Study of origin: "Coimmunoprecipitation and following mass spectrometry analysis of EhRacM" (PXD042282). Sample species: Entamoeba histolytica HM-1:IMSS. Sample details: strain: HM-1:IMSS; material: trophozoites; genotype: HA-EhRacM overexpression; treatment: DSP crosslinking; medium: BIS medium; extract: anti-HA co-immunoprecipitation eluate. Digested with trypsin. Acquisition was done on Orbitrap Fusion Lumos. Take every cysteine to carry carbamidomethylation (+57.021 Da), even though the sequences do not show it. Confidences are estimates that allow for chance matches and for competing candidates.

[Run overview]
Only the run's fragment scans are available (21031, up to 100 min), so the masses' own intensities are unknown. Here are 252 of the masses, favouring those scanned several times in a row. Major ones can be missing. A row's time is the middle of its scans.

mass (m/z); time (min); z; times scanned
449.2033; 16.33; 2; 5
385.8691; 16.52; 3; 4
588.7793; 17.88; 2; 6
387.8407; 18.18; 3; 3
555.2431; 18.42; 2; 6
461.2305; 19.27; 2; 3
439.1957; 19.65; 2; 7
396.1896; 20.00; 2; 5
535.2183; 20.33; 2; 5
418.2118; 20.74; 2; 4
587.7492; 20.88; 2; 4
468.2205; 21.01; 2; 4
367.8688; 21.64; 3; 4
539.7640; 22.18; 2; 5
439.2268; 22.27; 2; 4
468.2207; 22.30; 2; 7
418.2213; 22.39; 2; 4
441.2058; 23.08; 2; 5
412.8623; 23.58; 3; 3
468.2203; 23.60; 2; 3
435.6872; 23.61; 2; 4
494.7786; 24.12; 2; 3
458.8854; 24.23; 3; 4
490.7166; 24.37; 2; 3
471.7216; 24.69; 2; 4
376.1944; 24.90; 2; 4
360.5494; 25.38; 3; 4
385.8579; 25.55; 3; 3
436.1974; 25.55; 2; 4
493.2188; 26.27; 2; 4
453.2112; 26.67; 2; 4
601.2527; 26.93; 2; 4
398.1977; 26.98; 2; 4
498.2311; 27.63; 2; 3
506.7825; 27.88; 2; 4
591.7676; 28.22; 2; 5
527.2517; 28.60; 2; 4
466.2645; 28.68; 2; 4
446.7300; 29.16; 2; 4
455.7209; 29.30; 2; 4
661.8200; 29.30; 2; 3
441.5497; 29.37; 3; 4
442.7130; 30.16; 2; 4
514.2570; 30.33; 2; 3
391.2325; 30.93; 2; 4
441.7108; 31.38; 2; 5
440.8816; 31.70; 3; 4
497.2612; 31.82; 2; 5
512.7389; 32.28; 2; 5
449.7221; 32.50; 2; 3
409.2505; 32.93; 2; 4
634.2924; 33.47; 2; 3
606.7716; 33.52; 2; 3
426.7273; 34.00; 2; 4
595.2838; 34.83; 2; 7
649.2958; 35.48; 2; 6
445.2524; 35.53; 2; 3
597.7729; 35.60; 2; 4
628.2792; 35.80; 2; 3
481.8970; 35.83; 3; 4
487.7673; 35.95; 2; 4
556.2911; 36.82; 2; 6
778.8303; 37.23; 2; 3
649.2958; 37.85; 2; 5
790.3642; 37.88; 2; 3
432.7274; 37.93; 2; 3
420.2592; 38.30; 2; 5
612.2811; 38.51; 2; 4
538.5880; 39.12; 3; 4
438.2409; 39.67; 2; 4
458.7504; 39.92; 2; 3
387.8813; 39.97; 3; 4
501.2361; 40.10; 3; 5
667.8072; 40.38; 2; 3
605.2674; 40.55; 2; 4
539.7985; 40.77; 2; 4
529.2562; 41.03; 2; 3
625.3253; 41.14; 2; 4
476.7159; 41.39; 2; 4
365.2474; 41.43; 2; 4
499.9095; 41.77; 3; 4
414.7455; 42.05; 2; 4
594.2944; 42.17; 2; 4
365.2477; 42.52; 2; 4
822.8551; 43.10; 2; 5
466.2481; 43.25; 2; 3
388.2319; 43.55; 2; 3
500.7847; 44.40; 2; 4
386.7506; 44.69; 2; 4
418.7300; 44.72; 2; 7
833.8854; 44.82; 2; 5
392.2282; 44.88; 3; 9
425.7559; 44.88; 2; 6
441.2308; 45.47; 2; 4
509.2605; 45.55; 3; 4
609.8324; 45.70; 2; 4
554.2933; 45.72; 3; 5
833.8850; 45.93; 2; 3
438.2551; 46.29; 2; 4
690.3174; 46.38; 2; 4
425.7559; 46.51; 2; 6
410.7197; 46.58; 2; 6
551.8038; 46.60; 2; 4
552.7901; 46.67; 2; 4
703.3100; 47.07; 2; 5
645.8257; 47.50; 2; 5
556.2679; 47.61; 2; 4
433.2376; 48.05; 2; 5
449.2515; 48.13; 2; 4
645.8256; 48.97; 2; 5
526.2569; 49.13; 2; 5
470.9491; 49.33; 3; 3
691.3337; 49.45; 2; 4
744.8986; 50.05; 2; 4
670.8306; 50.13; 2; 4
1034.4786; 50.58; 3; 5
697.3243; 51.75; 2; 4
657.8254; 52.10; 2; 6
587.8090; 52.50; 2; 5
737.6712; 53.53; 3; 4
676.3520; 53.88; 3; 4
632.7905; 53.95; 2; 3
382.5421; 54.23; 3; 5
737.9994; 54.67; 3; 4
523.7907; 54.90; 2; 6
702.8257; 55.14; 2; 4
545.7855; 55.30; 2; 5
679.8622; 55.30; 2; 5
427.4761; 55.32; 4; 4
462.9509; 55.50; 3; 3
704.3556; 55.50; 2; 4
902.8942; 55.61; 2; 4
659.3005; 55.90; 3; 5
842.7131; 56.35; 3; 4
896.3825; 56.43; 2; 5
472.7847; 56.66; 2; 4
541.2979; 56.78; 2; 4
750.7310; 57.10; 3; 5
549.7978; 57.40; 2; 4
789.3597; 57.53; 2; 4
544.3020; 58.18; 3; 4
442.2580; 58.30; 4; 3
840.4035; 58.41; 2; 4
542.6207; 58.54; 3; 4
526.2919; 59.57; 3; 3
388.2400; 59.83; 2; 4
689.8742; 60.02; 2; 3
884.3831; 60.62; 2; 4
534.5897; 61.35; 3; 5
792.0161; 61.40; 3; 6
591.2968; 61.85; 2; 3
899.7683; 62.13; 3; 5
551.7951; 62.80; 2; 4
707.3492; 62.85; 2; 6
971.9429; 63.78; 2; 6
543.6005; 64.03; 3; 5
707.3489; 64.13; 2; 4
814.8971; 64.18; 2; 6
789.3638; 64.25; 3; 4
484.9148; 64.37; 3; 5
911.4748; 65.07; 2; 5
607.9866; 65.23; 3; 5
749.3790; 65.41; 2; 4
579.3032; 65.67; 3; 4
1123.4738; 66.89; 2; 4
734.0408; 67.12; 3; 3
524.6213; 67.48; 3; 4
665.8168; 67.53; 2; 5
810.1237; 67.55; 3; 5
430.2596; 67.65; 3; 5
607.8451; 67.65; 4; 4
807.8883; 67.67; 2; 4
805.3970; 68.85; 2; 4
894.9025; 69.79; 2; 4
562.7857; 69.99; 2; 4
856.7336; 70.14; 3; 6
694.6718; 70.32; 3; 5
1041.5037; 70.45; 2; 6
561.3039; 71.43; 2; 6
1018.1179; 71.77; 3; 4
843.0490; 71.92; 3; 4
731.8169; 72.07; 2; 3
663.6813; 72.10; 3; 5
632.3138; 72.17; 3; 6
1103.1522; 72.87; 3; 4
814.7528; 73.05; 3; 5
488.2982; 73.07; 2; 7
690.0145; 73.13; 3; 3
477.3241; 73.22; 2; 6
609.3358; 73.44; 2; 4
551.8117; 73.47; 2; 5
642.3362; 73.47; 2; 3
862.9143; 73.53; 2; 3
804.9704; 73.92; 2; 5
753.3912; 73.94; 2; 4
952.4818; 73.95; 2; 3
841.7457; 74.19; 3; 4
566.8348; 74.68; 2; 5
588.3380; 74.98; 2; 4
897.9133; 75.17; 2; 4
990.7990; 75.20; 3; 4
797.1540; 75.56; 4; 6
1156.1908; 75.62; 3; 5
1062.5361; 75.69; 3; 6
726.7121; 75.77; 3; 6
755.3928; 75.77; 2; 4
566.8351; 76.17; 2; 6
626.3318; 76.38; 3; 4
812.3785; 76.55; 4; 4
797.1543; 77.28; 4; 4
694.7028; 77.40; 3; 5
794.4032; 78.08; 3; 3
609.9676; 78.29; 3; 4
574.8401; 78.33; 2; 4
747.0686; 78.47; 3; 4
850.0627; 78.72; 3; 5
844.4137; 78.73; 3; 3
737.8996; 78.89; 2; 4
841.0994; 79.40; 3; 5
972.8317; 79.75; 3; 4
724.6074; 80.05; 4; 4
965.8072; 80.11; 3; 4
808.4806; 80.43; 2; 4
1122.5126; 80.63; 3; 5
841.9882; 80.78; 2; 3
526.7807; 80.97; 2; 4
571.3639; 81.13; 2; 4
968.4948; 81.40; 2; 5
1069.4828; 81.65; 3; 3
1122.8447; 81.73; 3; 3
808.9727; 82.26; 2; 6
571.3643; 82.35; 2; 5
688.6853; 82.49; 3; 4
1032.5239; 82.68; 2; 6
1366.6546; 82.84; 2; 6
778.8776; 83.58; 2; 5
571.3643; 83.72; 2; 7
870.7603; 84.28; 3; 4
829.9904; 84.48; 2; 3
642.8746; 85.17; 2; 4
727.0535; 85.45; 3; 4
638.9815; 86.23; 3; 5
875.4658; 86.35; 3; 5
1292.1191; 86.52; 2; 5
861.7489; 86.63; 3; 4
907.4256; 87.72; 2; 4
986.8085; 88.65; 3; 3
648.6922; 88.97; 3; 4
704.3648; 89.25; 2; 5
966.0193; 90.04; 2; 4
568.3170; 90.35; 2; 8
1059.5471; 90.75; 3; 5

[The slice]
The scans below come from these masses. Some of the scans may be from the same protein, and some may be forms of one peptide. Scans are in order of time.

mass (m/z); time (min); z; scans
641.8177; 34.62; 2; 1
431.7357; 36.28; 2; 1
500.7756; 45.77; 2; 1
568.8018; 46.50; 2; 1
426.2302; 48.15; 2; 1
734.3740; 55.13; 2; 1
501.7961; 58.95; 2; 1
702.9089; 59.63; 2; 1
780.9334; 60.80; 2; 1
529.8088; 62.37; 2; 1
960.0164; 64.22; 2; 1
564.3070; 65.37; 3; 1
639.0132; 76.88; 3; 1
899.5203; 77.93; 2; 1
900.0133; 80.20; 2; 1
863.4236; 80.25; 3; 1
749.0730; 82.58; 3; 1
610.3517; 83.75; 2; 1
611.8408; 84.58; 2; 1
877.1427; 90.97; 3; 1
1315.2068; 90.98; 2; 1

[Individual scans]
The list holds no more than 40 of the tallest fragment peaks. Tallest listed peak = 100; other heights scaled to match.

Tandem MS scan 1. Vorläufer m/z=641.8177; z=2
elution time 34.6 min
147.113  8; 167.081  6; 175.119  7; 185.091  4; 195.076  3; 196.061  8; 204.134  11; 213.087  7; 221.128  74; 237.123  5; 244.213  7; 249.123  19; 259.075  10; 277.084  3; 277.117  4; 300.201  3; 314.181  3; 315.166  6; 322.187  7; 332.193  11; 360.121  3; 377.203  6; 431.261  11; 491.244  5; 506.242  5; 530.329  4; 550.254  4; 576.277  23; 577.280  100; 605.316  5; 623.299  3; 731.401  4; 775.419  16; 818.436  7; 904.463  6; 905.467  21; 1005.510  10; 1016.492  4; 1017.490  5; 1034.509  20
Assignments: 147.113 -> y(1) | 204.134 -> y(2) | 221.128 -> a(2) | 249.123 -> b(2) | 277.117 -> internal-FE | 314.181 -> y(3)-H2O | 315.166 -> y(3)-NH3 | 332.193 -> y(3) | 431.261 -> y(4) | 530.329 -> y(5) | 731.401 -> y(7) | 818.436 -> y(8) | 905.467 -> y(9) | 1016.492 -> y(10)-H2O | 1017.490 -> y(10)-NH3 | 1034.509 -> y(10)
First choice: TFESSNSVVQGK, probability 0.99
Source protein: Chorein, putative (EHI_067970, C4LTZ3)

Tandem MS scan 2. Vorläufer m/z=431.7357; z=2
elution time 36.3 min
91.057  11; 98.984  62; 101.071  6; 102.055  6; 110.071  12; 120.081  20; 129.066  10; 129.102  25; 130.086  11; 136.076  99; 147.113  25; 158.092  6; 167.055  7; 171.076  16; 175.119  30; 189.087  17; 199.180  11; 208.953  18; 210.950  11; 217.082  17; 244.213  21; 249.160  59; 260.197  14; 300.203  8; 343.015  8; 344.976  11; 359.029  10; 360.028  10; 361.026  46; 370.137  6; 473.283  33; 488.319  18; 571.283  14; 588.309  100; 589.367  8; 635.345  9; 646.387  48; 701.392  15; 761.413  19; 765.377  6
Assignments: 158.092 -> y(1)-NH3 | 175.119 -> y(1) | 189.087 -> a(2) | 217.082 -> b(2) | 488.319 -> y(4) | 589.367 -> y(5) | 646.387 -> y(6) | 761.413 -> y(7)
First choice: TDGTSLIR, probability 0.99
Source protein: Chorein, putative (EHI_067970, C4LTZ3)

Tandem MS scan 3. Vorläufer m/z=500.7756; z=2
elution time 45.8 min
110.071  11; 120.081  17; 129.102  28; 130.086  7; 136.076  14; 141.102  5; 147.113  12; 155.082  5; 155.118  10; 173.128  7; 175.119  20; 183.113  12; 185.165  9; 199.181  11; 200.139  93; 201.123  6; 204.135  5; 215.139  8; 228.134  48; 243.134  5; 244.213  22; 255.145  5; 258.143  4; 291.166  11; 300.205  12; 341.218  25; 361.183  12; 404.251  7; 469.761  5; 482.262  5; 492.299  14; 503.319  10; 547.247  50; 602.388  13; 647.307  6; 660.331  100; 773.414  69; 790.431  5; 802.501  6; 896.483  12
Assignments: 175.119 -> y(1) | 200.139 -> a(2) | 228.134 -> b(2) | 341.218 -> b(3) | 361.183 -> y(3) | 547.247 -> y(5) | 660.331 -> y(6) | 773.414 -> y(7)
First choice: NLIIGEGER, probability 0.99
Source protein: Chorein, putative (EHI_067970, C4LTZ3)

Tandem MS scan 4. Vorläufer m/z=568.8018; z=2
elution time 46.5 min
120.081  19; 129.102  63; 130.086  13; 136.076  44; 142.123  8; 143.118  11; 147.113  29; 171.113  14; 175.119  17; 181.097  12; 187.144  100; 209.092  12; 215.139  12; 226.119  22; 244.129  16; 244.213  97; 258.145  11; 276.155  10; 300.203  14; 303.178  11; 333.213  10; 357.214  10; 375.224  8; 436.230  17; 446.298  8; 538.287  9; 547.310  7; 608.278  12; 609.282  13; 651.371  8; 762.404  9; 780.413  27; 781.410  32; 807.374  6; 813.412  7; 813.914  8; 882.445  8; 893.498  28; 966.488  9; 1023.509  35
Assignments: 129.102 -> y(1)-H2O | 130.086 -> y(1)-NH3 | 136.076 -> immonium Y | 143.118 -> a(2) | 147.113 -> y(1) | 171.113 -> b(2) | 333.213 -> y(3) | 446.298 -> y(4) | 781.410 -> y(7) | 966.488 -> y(9) | 1023.509 -> y(10)
First choice: IGGQGYDISVK, probability 0.99
Source protein: Chorein, putative (EHI_067970, C4LTZ3)
Likely co-fragmented peptide: DKIELYVEK, charge 2, m/z 568.81; its peaks: 244.129 -> b(2) | 276.155 -> y(2) | 357.214 -> b(3) | 375.224 -> y(3) | 538.287 -> y(4) | 651.371 -> y(5) | 762.404 -> b(6) | 780.413 -> y(6) | 893.498 -> y(7)

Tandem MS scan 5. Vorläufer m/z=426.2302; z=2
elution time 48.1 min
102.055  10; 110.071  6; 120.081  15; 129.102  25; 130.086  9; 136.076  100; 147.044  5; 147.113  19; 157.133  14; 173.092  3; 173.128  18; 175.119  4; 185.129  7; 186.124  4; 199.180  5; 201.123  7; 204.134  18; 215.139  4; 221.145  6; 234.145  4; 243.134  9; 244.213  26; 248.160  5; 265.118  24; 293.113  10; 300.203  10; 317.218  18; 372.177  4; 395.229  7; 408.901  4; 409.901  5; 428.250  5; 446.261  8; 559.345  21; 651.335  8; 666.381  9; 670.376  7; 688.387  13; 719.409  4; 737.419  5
Assignments: 102.055 -> immonium E | 129.102 -> y(1)-H2O | 130.086 -> y(1)-NH3 | 136.076 -> immonium Y | 147.113 -> y(1) | 186.124 -> y(2)-H2O | 204.134 -> y(2) | 215.139 -> internal-EI-CO | 243.134 -> internal-EI | 265.118 -> a(2) | 293.113 -> b(2) | 317.218 -> y(3) | 372.177 -> internal-EIE | 428.250 -> y(4)-H2O | 446.261 -> y(4) | 559.345 -> y(5) | 670.376 -> y(6)-H2O | 688.387 -> y(6)
First choice: YEIELGK, probability 0.99
Source protein: Chorein, putative (EHI_067970, C4LTZ3)

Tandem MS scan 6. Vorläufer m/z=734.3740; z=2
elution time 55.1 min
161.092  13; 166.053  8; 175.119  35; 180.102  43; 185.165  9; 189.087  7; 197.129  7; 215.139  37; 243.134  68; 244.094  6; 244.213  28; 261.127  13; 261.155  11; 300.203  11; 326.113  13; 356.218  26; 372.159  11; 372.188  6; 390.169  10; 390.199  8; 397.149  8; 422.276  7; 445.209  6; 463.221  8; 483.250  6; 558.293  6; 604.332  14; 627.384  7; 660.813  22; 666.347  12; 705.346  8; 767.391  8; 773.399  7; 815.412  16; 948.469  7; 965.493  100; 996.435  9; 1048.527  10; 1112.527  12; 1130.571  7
Assignments: 215.139 -> a(2) | 243.134 -> b(2) | 244.094 -> internal-EN | 261.127 -> internal-IM[+15.9949] | 261.155 -> y(2) | 356.218 -> b(3) | 372.159 -> internal-EIM[+15.9949]-H2O | 372.188 -> y(3)-H2O | 390.169 -> internal-EIM[+15.9949] | 390.199 -> y(3) | 463.221 -> internal-PTYT | 483.250 -> y(8)²⁺ | 604.332 -> y(5) | 705.346 -> internal-PTYTIE | 767.391 -> y(6) | 948.469 -> y(8)-NH3 | 965.493 -> y(8) | 1048.527 -> y(9)-CH4SO | 1112.527 -> y(9)
First choice: IEIM[+15.9949]PTYTIENK, probability 0.99
Source protein: Chorein, putative (EHI_067970, C4LTZ3)

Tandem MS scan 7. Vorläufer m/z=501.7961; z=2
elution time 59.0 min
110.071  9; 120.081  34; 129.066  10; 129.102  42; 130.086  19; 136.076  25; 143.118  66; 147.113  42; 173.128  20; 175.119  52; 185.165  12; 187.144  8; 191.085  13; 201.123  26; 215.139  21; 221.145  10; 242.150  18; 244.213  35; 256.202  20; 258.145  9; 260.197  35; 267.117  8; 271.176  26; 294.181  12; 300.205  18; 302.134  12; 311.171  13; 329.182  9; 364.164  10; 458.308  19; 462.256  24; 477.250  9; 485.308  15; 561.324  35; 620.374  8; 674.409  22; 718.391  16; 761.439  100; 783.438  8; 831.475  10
Assignments: 129.066 -> b(2) | 129.102 -> y(1)-H2O | 130.086 -> y(1)-NH3 | 147.113 -> y(1) | 242.150 -> b(3) | 258.145 -> internal-GIS | 260.197 -> y(2) | 302.134 -> internal-VSD | 311.171 -> b(4)-H2O | 329.182 -> b(4) | 462.256 -> y(4) | 561.324 -> y(5) | 674.409 -> y(6) | 761.439 -> y(7)
First choice: AGISLVSDIK, probability 0.99
Source protein: Chorein, putative (EHI_067970, C4LTZ3)

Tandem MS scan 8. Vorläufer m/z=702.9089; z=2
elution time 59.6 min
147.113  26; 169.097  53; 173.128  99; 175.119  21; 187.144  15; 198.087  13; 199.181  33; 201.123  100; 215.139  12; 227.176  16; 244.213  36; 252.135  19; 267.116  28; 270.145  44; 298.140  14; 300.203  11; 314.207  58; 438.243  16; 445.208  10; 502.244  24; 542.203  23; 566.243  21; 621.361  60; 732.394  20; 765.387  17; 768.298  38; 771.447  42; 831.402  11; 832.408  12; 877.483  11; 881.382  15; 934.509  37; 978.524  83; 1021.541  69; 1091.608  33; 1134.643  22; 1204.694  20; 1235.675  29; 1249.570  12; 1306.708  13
Assignments: 147.113 -> y(1) | 173.128 -> a(2) | 187.144 -> internal-IT-CO | 199.181 -> internal-IL-CO | 201.123 -> b(2) | 215.139 -> internal-IT | 227.176 -> internal-IL | 314.207 -> b(3) | 621.361 -> y(5) | 732.394 -> y(6)-NH3 | 877.483 -> y(7) | 978.524 -> y(8) | 1091.608 -> y(9) | 1204.694 -> y(10)
First choice: SILITQQPTYIK, probability 0.99
Source protein: Chorein, putative (EHI_067970, C4LTZ3)

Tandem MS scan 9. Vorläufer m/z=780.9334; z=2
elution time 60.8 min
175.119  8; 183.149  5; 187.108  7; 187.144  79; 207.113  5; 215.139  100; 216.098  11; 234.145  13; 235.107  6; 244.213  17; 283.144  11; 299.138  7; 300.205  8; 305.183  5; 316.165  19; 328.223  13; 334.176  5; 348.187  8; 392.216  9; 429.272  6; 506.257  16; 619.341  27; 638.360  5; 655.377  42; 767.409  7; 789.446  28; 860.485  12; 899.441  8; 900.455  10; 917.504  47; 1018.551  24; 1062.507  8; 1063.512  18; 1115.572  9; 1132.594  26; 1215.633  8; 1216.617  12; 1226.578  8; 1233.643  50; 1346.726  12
Assignments: 187.144 -> a(2) | 215.139 -> b(2) | 216.098 -> internal-TN | 234.145 -> y(2) | 305.183 -> y(3) | 328.223 -> b(3) | 392.216 -> y(4) | 429.272 -> b(4) | 506.257 -> y(5) | 619.341 -> y(6) | 789.446 -> y(8) | 860.485 -> y(9) | 917.504 -> y(10) | 1018.551 -> y(11) | 1115.572 -> y(12)-NH3 | 1132.594 -> y(12) | 1215.633 -> y(13)-H2O | 1216.617 -> y(13)-NH3 | 1233.643 -> y(13) | 1346.726 -> y(14)
First choice: TLITNTGAGILNSASK, probability 0.99
Source protein: Chorein, putative (EHI_067970, C4LTZ3)
Likely co-fragmented peptide: VSFYYDEPPINSK, charge 2, m/z 779.87; its peaks: 187.108 -> b(2) | 334.176 -> b(3) | 348.187 -> y(3) | 655.377 -> y(6) | 899.441 -> y(8) | 1062.507 -> y(9)

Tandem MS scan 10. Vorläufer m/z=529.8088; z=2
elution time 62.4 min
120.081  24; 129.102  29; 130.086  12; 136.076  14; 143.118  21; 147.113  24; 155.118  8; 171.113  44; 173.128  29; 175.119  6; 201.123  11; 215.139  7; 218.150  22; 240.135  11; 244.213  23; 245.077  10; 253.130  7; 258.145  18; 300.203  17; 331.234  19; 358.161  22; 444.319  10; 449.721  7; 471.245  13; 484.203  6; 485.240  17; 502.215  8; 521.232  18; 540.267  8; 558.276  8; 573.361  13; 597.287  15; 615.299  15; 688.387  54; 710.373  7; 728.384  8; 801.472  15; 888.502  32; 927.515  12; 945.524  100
Assignments: 129.102 -> y(1)-H2O | 130.086 -> y(1)-NH3 | 143.118 -> a(2) | 147.113 -> y(1) | 171.113 -> b(2) | 201.123 -> y(2)-NH3 | 218.150 -> y(2) | 240.135 -> b(3)-H2O | 245.077 -> internal-DE | 258.145 -> b(3) | 331.234 -> y(3) | 358.161 -> internal-IDE | 444.319 -> y(4) | 471.245 -> internal-IDEL | 573.361 -> y(5) | 597.287 -> b(6)-H2O | 615.299 -> b(6) | 688.387 -> y(6) | 710.373 -> b(7)-H2O | 728.384 -> b(7) | 801.472 -> y(7) | 888.502 -> y(8) | 927.515 -> y(9)-H2O | 945.524 -> y(9)
First choice: IGSIDELIAK, probability 0.99
Source protein: Chorein, putative (EHI_067970, C4LTZ3)

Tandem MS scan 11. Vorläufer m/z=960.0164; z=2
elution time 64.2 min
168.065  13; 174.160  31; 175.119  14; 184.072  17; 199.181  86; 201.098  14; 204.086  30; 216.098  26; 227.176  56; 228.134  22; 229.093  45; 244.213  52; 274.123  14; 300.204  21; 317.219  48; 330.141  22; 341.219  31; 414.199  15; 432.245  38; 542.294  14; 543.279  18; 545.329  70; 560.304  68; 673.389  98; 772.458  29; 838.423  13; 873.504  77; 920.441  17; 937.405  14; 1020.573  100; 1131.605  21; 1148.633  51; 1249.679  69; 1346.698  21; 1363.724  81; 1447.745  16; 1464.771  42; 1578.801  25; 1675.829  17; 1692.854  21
Assignments: 199.181 -> a(2) | 201.098 -> internal-NN-CO | 216.098 -> internal-NT | 227.176 -> b(2) | 228.134 -> internal-IN | 229.093 -> internal-NN | 317.219 -> y(3) | 330.141 -> internal-NNT | 341.219 -> b(3) | 414.199 -> internal-IQDG | 432.245 -> y(4) | 542.294 -> y(5)-H2O | 543.279 -> y(5)-NH3 | 560.304 -> y(5) | 673.389 -> y(6) | 772.458 -> y(7) | 838.423 -> y(15)-NH3²⁺ | 873.504 -> y(8) | 1020.573 -> y(9) | 1131.605 -> y(10)-NH3 | 1148.633 -> y(10) | 1249.679 -> y(11) | 1346.698 -> y(12)-NH3 | 1363.724 -> y(12) | 1447.745 -> y(13)-NH3 | 1464.771 -> y(13) | 1578.801 -> y(14) | 1675.829 -> y(15)-NH3 | 1692.854 -> y(15)
First choice: IINNTNTQFTVIQDGIK, probability 0.99
Source protein: Chorein, putative (EHI_067970, C4LTZ3)

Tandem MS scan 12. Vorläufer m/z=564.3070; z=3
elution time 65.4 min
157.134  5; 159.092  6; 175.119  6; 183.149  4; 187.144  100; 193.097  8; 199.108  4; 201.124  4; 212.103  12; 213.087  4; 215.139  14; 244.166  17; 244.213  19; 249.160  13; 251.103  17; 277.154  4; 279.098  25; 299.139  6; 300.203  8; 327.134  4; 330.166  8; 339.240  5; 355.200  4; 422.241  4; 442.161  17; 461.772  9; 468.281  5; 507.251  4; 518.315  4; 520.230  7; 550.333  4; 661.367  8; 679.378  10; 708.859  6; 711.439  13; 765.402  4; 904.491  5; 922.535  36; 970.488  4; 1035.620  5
Assignments: 187.144 -> a(2) | 212.103 -> internal-PN | 215.139 -> b(2) | 244.166 -> y(2) | 249.160 -> internal-YL-CO | 251.103 -> internal-DY-CO | 277.154 -> internal-YL | 279.098 -> internal-DY | 299.139 -> internal-YY-CO | 327.134 -> internal-YY | 330.166 -> b(3) | 339.240 -> internal-PLK | 355.200 -> y(3)-H2O | 422.241 -> internal-LPNP | 442.161 -> internal-DYY | 461.772 -> y(8)²⁺ | 468.281 -> internal-PLKE | 518.315 -> y(9)²⁺ | 550.333 -> internal-PNPLK | 679.378 -> internal-PNPLKE | 711.439 -> y(6) | 922.535 -> y(8) | 1035.620 -> y(9)
First choice: TIDYYLPNPLKEPK, probability 0.90
Source protein: Chorein, putative (EHI_067970, C4LTZ3)

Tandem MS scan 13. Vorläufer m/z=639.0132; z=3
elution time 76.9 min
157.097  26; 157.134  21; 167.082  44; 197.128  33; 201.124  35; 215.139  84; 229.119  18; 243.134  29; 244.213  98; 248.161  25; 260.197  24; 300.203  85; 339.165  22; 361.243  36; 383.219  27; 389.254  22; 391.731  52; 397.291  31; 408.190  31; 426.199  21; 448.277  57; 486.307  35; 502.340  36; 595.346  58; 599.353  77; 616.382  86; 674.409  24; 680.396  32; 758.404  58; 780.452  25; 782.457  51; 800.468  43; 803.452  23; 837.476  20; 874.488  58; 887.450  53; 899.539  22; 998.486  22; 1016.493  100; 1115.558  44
Assignments: 197.128 -> internal-TL-H2O | 201.124 -> internal-VE-CO | 215.139 -> internal-TL | 229.119 -> internal-VE | 260.197 -> y(2) | 361.243 -> y(3) | 389.254 -> b(3) | 391.731 -> b(7)-H2O²⁺ | 448.277 -> y(4) | 502.340 -> b(4) | 595.346 -> y(5) | 599.353 -> b(5)-NH3 | 616.382 -> b(5) | 758.404 -> y(6) | 782.457 -> b(7)-H2O | 800.468 -> b(7) | 887.450 -> y(7) | 899.539 -> b(8) | 998.486 -> y(8)-H2O | 1016.493 -> y(8) | 1115.558 -> y(9)
First choice: KFIINPSVEEYFSTLK, probability 0.99
Source protein: Chorein, putative (EHI_067970, C4LTZ3)

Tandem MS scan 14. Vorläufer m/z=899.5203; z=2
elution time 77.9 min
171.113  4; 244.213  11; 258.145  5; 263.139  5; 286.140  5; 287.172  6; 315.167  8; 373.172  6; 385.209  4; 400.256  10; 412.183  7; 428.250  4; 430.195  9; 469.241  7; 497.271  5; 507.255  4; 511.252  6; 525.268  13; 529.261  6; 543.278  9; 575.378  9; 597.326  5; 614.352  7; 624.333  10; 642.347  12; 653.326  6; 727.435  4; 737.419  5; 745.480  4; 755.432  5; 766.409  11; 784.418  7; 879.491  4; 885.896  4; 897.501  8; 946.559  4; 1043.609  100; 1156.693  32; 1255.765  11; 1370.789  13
Assignments: 171.113 -> b(2) | 258.145 -> b(3) | 286.140 -> internal-GLD | 287.172 -> a(4) | 315.167 -> b(4) | 373.172 -> internal-SGLD | 385.209 -> internal-GLDV | 400.256 -> a(5) | 428.250 -> b(5) | 469.241 -> internal-PSNGI | 525.268 -> b(6)-H2O | 543.278 -> b(6) | 575.378 -> y(5) | 614.352 -> a(7) | 624.333 -> b(7)-H2O | 642.347 -> b(7) | 727.435 -> a(8) | 737.419 -> b(8)-H2O | 745.480 -> y(7) | 755.432 -> b(8) | 946.559 -> y(9) | 1043.609 -> y(10) | 1156.693 -> y(11) | 1255.765 -> y(12) | 1370.789 -> y(13)
First choice: LGSGLDVLPSNGITTIIK, probability 0.99
Source protein: Chorein, putative (EHI_067970, C4LTZ3)

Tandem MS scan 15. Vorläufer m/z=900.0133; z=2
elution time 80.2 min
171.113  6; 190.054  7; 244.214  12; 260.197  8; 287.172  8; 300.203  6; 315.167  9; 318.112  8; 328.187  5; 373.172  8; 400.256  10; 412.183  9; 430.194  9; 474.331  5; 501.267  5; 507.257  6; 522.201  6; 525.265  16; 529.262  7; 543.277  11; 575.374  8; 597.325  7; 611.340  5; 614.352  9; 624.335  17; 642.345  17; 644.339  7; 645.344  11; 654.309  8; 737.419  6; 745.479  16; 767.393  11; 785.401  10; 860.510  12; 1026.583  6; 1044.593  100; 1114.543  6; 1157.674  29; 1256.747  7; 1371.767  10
Against scan 14, this peptide measures about 0.99 Da heavier. Recurring here: scan 14's b(2), b(4), b(6), b(7), y(5) and y(7). Moved by the same mass: scan 14's y(10) to 1044.593, y(11) to 1157.674, y(12) to 1256.747, y(13) to 1371.767.
Assignments: 171.113 -> b(2) | 260.197 -> y(2) | 287.172 -> a(4) | 315.167 -> b(4) | 328.187 -> internal-LDV | 373.172 -> internal-SGLD | 474.331 -> y(4) | 525.265 -> b(6)-H2O | 543.277 -> b(6) | 575.374 -> y(5) | 614.352 -> a(7) | 624.335 -> b(7)-H2O | 642.345 -> b(7) | 737.419 -> b(8)-H2O | 745.479 -> y(7) | 860.510 -> y(8) | 1026.583 -> y(10)-H2O | 1044.593 -> y(10) | 1157.674 -> y(11) | 1256.747 -> y(12) | 1371.767 -> y(13)
First choice: LGSGLDVLPSN[+0.9840]GITTIIK, probability 0.99
Source protein: Chorein, putative (EHI_067970, C4LTZ3)

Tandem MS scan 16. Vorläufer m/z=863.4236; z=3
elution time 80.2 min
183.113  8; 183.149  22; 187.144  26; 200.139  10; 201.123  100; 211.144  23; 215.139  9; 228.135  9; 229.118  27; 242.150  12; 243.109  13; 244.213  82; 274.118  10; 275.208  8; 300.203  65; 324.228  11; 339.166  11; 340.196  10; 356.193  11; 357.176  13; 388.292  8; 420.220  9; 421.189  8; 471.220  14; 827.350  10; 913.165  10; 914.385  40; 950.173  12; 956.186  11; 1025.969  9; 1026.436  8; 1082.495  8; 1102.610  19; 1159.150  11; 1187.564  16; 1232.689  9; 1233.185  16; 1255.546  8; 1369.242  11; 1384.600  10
Assignments: 187.144 -> a(2) | 215.139 -> b(2) | 420.220 -> y(4) | 827.350 -> y(7) | 914.385 -> y(8) | 1082.495 -> y(18)²⁺ | 1187.564 -> y(20)²⁺ | 1255.546 -> y(11) | 1384.600 -> y(12)
First choice: TLPLLFDFEKENNISYEDSTGR, probability 0.90
Source protein: Chorein, putative (EHI_067970, C4LTZ3)

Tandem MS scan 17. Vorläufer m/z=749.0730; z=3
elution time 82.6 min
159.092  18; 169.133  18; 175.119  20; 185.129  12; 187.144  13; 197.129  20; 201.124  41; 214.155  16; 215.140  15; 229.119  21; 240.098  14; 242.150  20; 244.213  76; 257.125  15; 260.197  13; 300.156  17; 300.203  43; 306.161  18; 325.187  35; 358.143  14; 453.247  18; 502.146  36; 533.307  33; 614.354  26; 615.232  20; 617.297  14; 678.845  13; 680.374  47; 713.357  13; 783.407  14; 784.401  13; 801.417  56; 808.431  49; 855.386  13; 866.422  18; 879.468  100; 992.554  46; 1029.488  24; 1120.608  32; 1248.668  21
Assignments: 169.133 -> internal-PV-CO | 175.119 -> y(1) | 185.129 -> internal-LA | 197.129 -> internal-PV | 201.124 -> internal-VT | 214.155 -> a(2) | 242.150 -> b(2) | 257.125 -> internal-QQ | 325.187 -> internal-PVQ | 453.247 -> internal-PVQQ | 533.307 -> y(5) | 617.297 -> b(5) | 680.374 -> y(6) | 713.357 -> b(6)-NH3 | 783.407 -> b(7)-H2O | 801.417 -> b(7) | 808.431 -> y(7) | 879.468 -> y(8) | 992.554 -> y(9) | 1120.608 -> y(10) | 1248.668 -> y(11)
First choice: QLVM[+15.9949]ELAPVQQLAQFSAVTR, probability 0.99
Source protein: Transporter, major facilitator family (EHI_051720, C4LY68)

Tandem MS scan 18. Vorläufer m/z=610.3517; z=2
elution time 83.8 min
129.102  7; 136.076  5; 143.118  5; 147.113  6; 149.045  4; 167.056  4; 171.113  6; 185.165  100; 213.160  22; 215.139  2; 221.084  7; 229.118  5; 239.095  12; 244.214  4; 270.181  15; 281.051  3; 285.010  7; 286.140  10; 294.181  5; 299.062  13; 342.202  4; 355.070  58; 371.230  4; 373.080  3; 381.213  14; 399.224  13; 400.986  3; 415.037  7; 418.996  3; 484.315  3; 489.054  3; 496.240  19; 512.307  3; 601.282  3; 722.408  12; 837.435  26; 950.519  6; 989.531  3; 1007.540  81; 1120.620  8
Assignments: 129.102 -> y(1)-H2O | 143.118 -> internal-IG-CO | 147.113 -> y(1) | 171.113 -> internal-IG | 185.165 -> a(2) | 213.160 -> b(2) | 229.118 -> internal-LD | 270.181 -> b(3) | 286.140 -> internal-GLD | 294.181 -> y(2) | 342.202 -> internal-LDL | 381.213 -> y(3) | 399.224 -> internal-IGLD | 496.240 -> y(4) | 722.408 -> y(6) | 837.435 -> y(7) | 950.519 -> y(8) | 989.531 -> y(9)-H2O | 1007.540 -> y(9) | 1120.620 -> y(10)
First choice: VIGLDLIDSFK, probability 0.99
Source protein: Transporter, major facilitator family (EHI_051720, C4LY68)

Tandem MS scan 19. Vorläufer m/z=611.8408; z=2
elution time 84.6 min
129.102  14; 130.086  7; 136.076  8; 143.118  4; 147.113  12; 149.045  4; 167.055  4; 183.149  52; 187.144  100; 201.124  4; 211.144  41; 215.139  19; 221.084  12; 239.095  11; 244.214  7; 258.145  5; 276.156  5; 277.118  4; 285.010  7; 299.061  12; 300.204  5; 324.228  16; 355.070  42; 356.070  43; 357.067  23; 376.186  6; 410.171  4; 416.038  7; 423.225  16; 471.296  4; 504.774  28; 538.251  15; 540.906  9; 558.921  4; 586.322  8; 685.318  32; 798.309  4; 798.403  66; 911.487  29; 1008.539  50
Assignments: 129.102 -> y(1)-H2O | 130.086 -> y(1)-NH3 | 147.113 -> y(1) | 183.149 -> internal-LP-CO | 187.144 -> a(2) | 211.144 -> internal-LP | 215.139 -> b(2) | 258.145 -> y(2)-H2O | 276.156 -> y(2) | 277.118 -> internal-FE | 324.228 -> internal-LPL | 376.186 -> internal-LFD | 410.171 -> internal-FDF | 423.225 -> y(3) | 471.296 -> internal-PLLF | 504.774 -> y(8)²⁺ | 538.251 -> y(4) | 586.322 -> internal-PLLFD | 685.318 -> y(5) | 798.403 -> y(6) | 911.487 -> y(7) | 1008.539 -> y(8)
First choice: TLPLLFDFEK, probability 0.99
Source protein: Chorein, putative (EHI_067970, C4LTZ3)

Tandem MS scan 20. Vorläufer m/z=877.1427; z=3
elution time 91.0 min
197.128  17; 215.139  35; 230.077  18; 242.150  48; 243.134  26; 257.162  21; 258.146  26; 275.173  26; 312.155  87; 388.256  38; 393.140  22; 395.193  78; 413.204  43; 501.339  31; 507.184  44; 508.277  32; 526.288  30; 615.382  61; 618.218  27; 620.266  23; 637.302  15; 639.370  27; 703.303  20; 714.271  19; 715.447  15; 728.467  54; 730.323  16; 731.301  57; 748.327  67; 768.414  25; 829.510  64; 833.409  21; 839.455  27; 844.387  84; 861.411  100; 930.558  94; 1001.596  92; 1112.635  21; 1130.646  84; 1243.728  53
Assignments: 197.128 -> internal-PV | 215.139 -> internal-TL | 230.077 -> internal-ND | 242.150 -> b(2) | 243.134 -> internal-LE | 257.162 -> y(2)-H2O | 258.146 -> y(2)-NH3 | 275.173 -> y(2) | 312.155 -> internal-PVD | 388.256 -> y(3) | 393.140 -> internal-DNY | 413.204 -> internal-PVDT | 501.339 -> y(4) | 507.184 -> internal-NDNY | 526.288 -> internal-PVDTL | 615.382 -> y(5) | 639.370 -> internal-PVDTLL | 728.467 -> y(6) | 730.323 -> b(6)-H2O | 731.301 -> b(6)-NH3 | 748.327 -> b(6) | 829.510 -> y(7) | 844.387 -> b(7)-NH3 | 861.411 -> b(7) | 930.558 -> y(8) | 1001.596 -> y(9) | 1112.635 -> y(10)-H2O | 1130.646 -> y(10) | 1243.728 -> y(11)
First choice: IQNDNYIPVDTLLEATTINLLQK, probability 0.99
Source protein: Chorein, putative (EHI_067970, C4LTZ3)

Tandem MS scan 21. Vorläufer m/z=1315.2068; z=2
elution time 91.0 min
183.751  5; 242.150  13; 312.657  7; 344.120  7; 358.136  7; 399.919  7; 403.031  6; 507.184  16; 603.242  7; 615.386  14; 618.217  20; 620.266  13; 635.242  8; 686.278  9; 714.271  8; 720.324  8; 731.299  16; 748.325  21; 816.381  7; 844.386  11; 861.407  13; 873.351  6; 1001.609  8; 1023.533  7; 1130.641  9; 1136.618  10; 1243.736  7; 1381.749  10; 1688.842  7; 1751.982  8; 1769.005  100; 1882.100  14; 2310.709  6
The same neutral mass as scan 20, at another charge and at about the same time. Recurring here: that scan's b(2), b(6), b(7), y(5), y(9), y(10) and y(11).
Assignments: 242.150 -> b(2) | 344.120 -> internal-NDN | 358.136 -> internal-QND | 507.184 -> internal-NDNY | 615.386 -> y(5) | 731.299 -> b(6)-NH3 | 748.325 -> b(6) | 844.386 -> b(7)-NH3 | 861.407 -> b(7) | 1001.609 -> y(9) | 1130.641 -> y(10) | 1243.736 -> y(11) | 1751.982 -> y(16)-NH3 | 1769.005 -> y(16) | 1882.100 -> y(17)
First choice: IQNDNYIPVDTLLEATTINLLQK, probability 0.90
Source protein: Chorein, putative (EHI_067970, C4LTZ3)

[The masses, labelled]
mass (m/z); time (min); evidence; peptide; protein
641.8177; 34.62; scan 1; TFESSNSVVQGK; Chorein, putative (C4LTZ3)
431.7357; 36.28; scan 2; TDGTSLIR; Chorein, putative (C4LTZ3)
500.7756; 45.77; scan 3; NLIIGEGER; Chorein, putative (C4LTZ3)
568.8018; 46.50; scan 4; IGGQGYDISVK; Chorein, putative (C4LTZ3)
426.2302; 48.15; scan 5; YEIELGK; Chorein, putative (C4LTZ3)
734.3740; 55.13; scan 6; IEIM[+15.9949]PTYTIENK; Chorein, putative (C4LTZ3)
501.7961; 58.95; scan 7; AGISLVSDIK; Chorein, putative (C4LTZ3)
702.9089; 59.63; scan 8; SILITQQPTYIK; Chorein, putative (C4LTZ3)
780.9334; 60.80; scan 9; TLITNTGAGILNSASK; Chorein, putative (C4LTZ3)
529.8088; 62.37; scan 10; IGSIDELIAK; Chorein, putative (C4LTZ3)
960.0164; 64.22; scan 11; IINNTNTQFTVIQDGIK; Chorein, putative (C4LTZ3)
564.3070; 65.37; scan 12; TIDYYLPNPLKEPK; Chorein, putative (C4LTZ3)
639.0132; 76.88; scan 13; KFIINPSVEEYFSTLK; Chorein, putative (C4LTZ3)
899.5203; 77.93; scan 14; LGSGLDVLPSNGITTIIK; Chorein, putative (C4LTZ3)
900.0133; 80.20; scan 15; LGSGLDVLPSN[+0.9840]GITTIIK; Chorein, putative (C4LTZ3)
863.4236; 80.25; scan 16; TLPLLFDFEKENNISYEDSTGR; Chorein, putative (C4LTZ3)
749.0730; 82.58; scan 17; QLVM[+15.9949]ELAPVQQLAQFSAVTR; Transporter, major facilitator family (C4LY68)
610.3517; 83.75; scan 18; VIGLDLIDSFK; Transporter, major facilitator family (C4LY68)
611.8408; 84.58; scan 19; TLPLLFDFEK; Chorein, putative (C4LTZ3)
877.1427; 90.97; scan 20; IQNDNYIPVDTLLEATTINLLQK; Chorein, putative (C4LTZ3)
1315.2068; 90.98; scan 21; IQNDNYIPVDTLLEATTINLLQK; Chorein, putative (C4LTZ3)

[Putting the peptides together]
- Scans 1, 2, 3, 4, 5, 6, 7, 8, 9, 10, 11, 12, 13, 14, 15, 16, 19, 20 and 21: 17 peptides of Chorein, putative (EHI_067970, C4LTZ3). These scans cover residues 1480-1502, 1626-1641, 1691-1700, 1792-1803, 1982-2003, 2120-2129, 2166-2177, 2215-2226, 2357-2363, 2418-2426, 2452-2462, 2484-2500, 2508-2521, 2753-2770, 2869-2884 and 3291-3298 of its 3346 residues.
- Scans 17 and 18: 2 peptides of Transporter, major facilitator family (EHI_051720, C4LY68). These scans cover residues 258-268 and 395-414 of its 524 residues.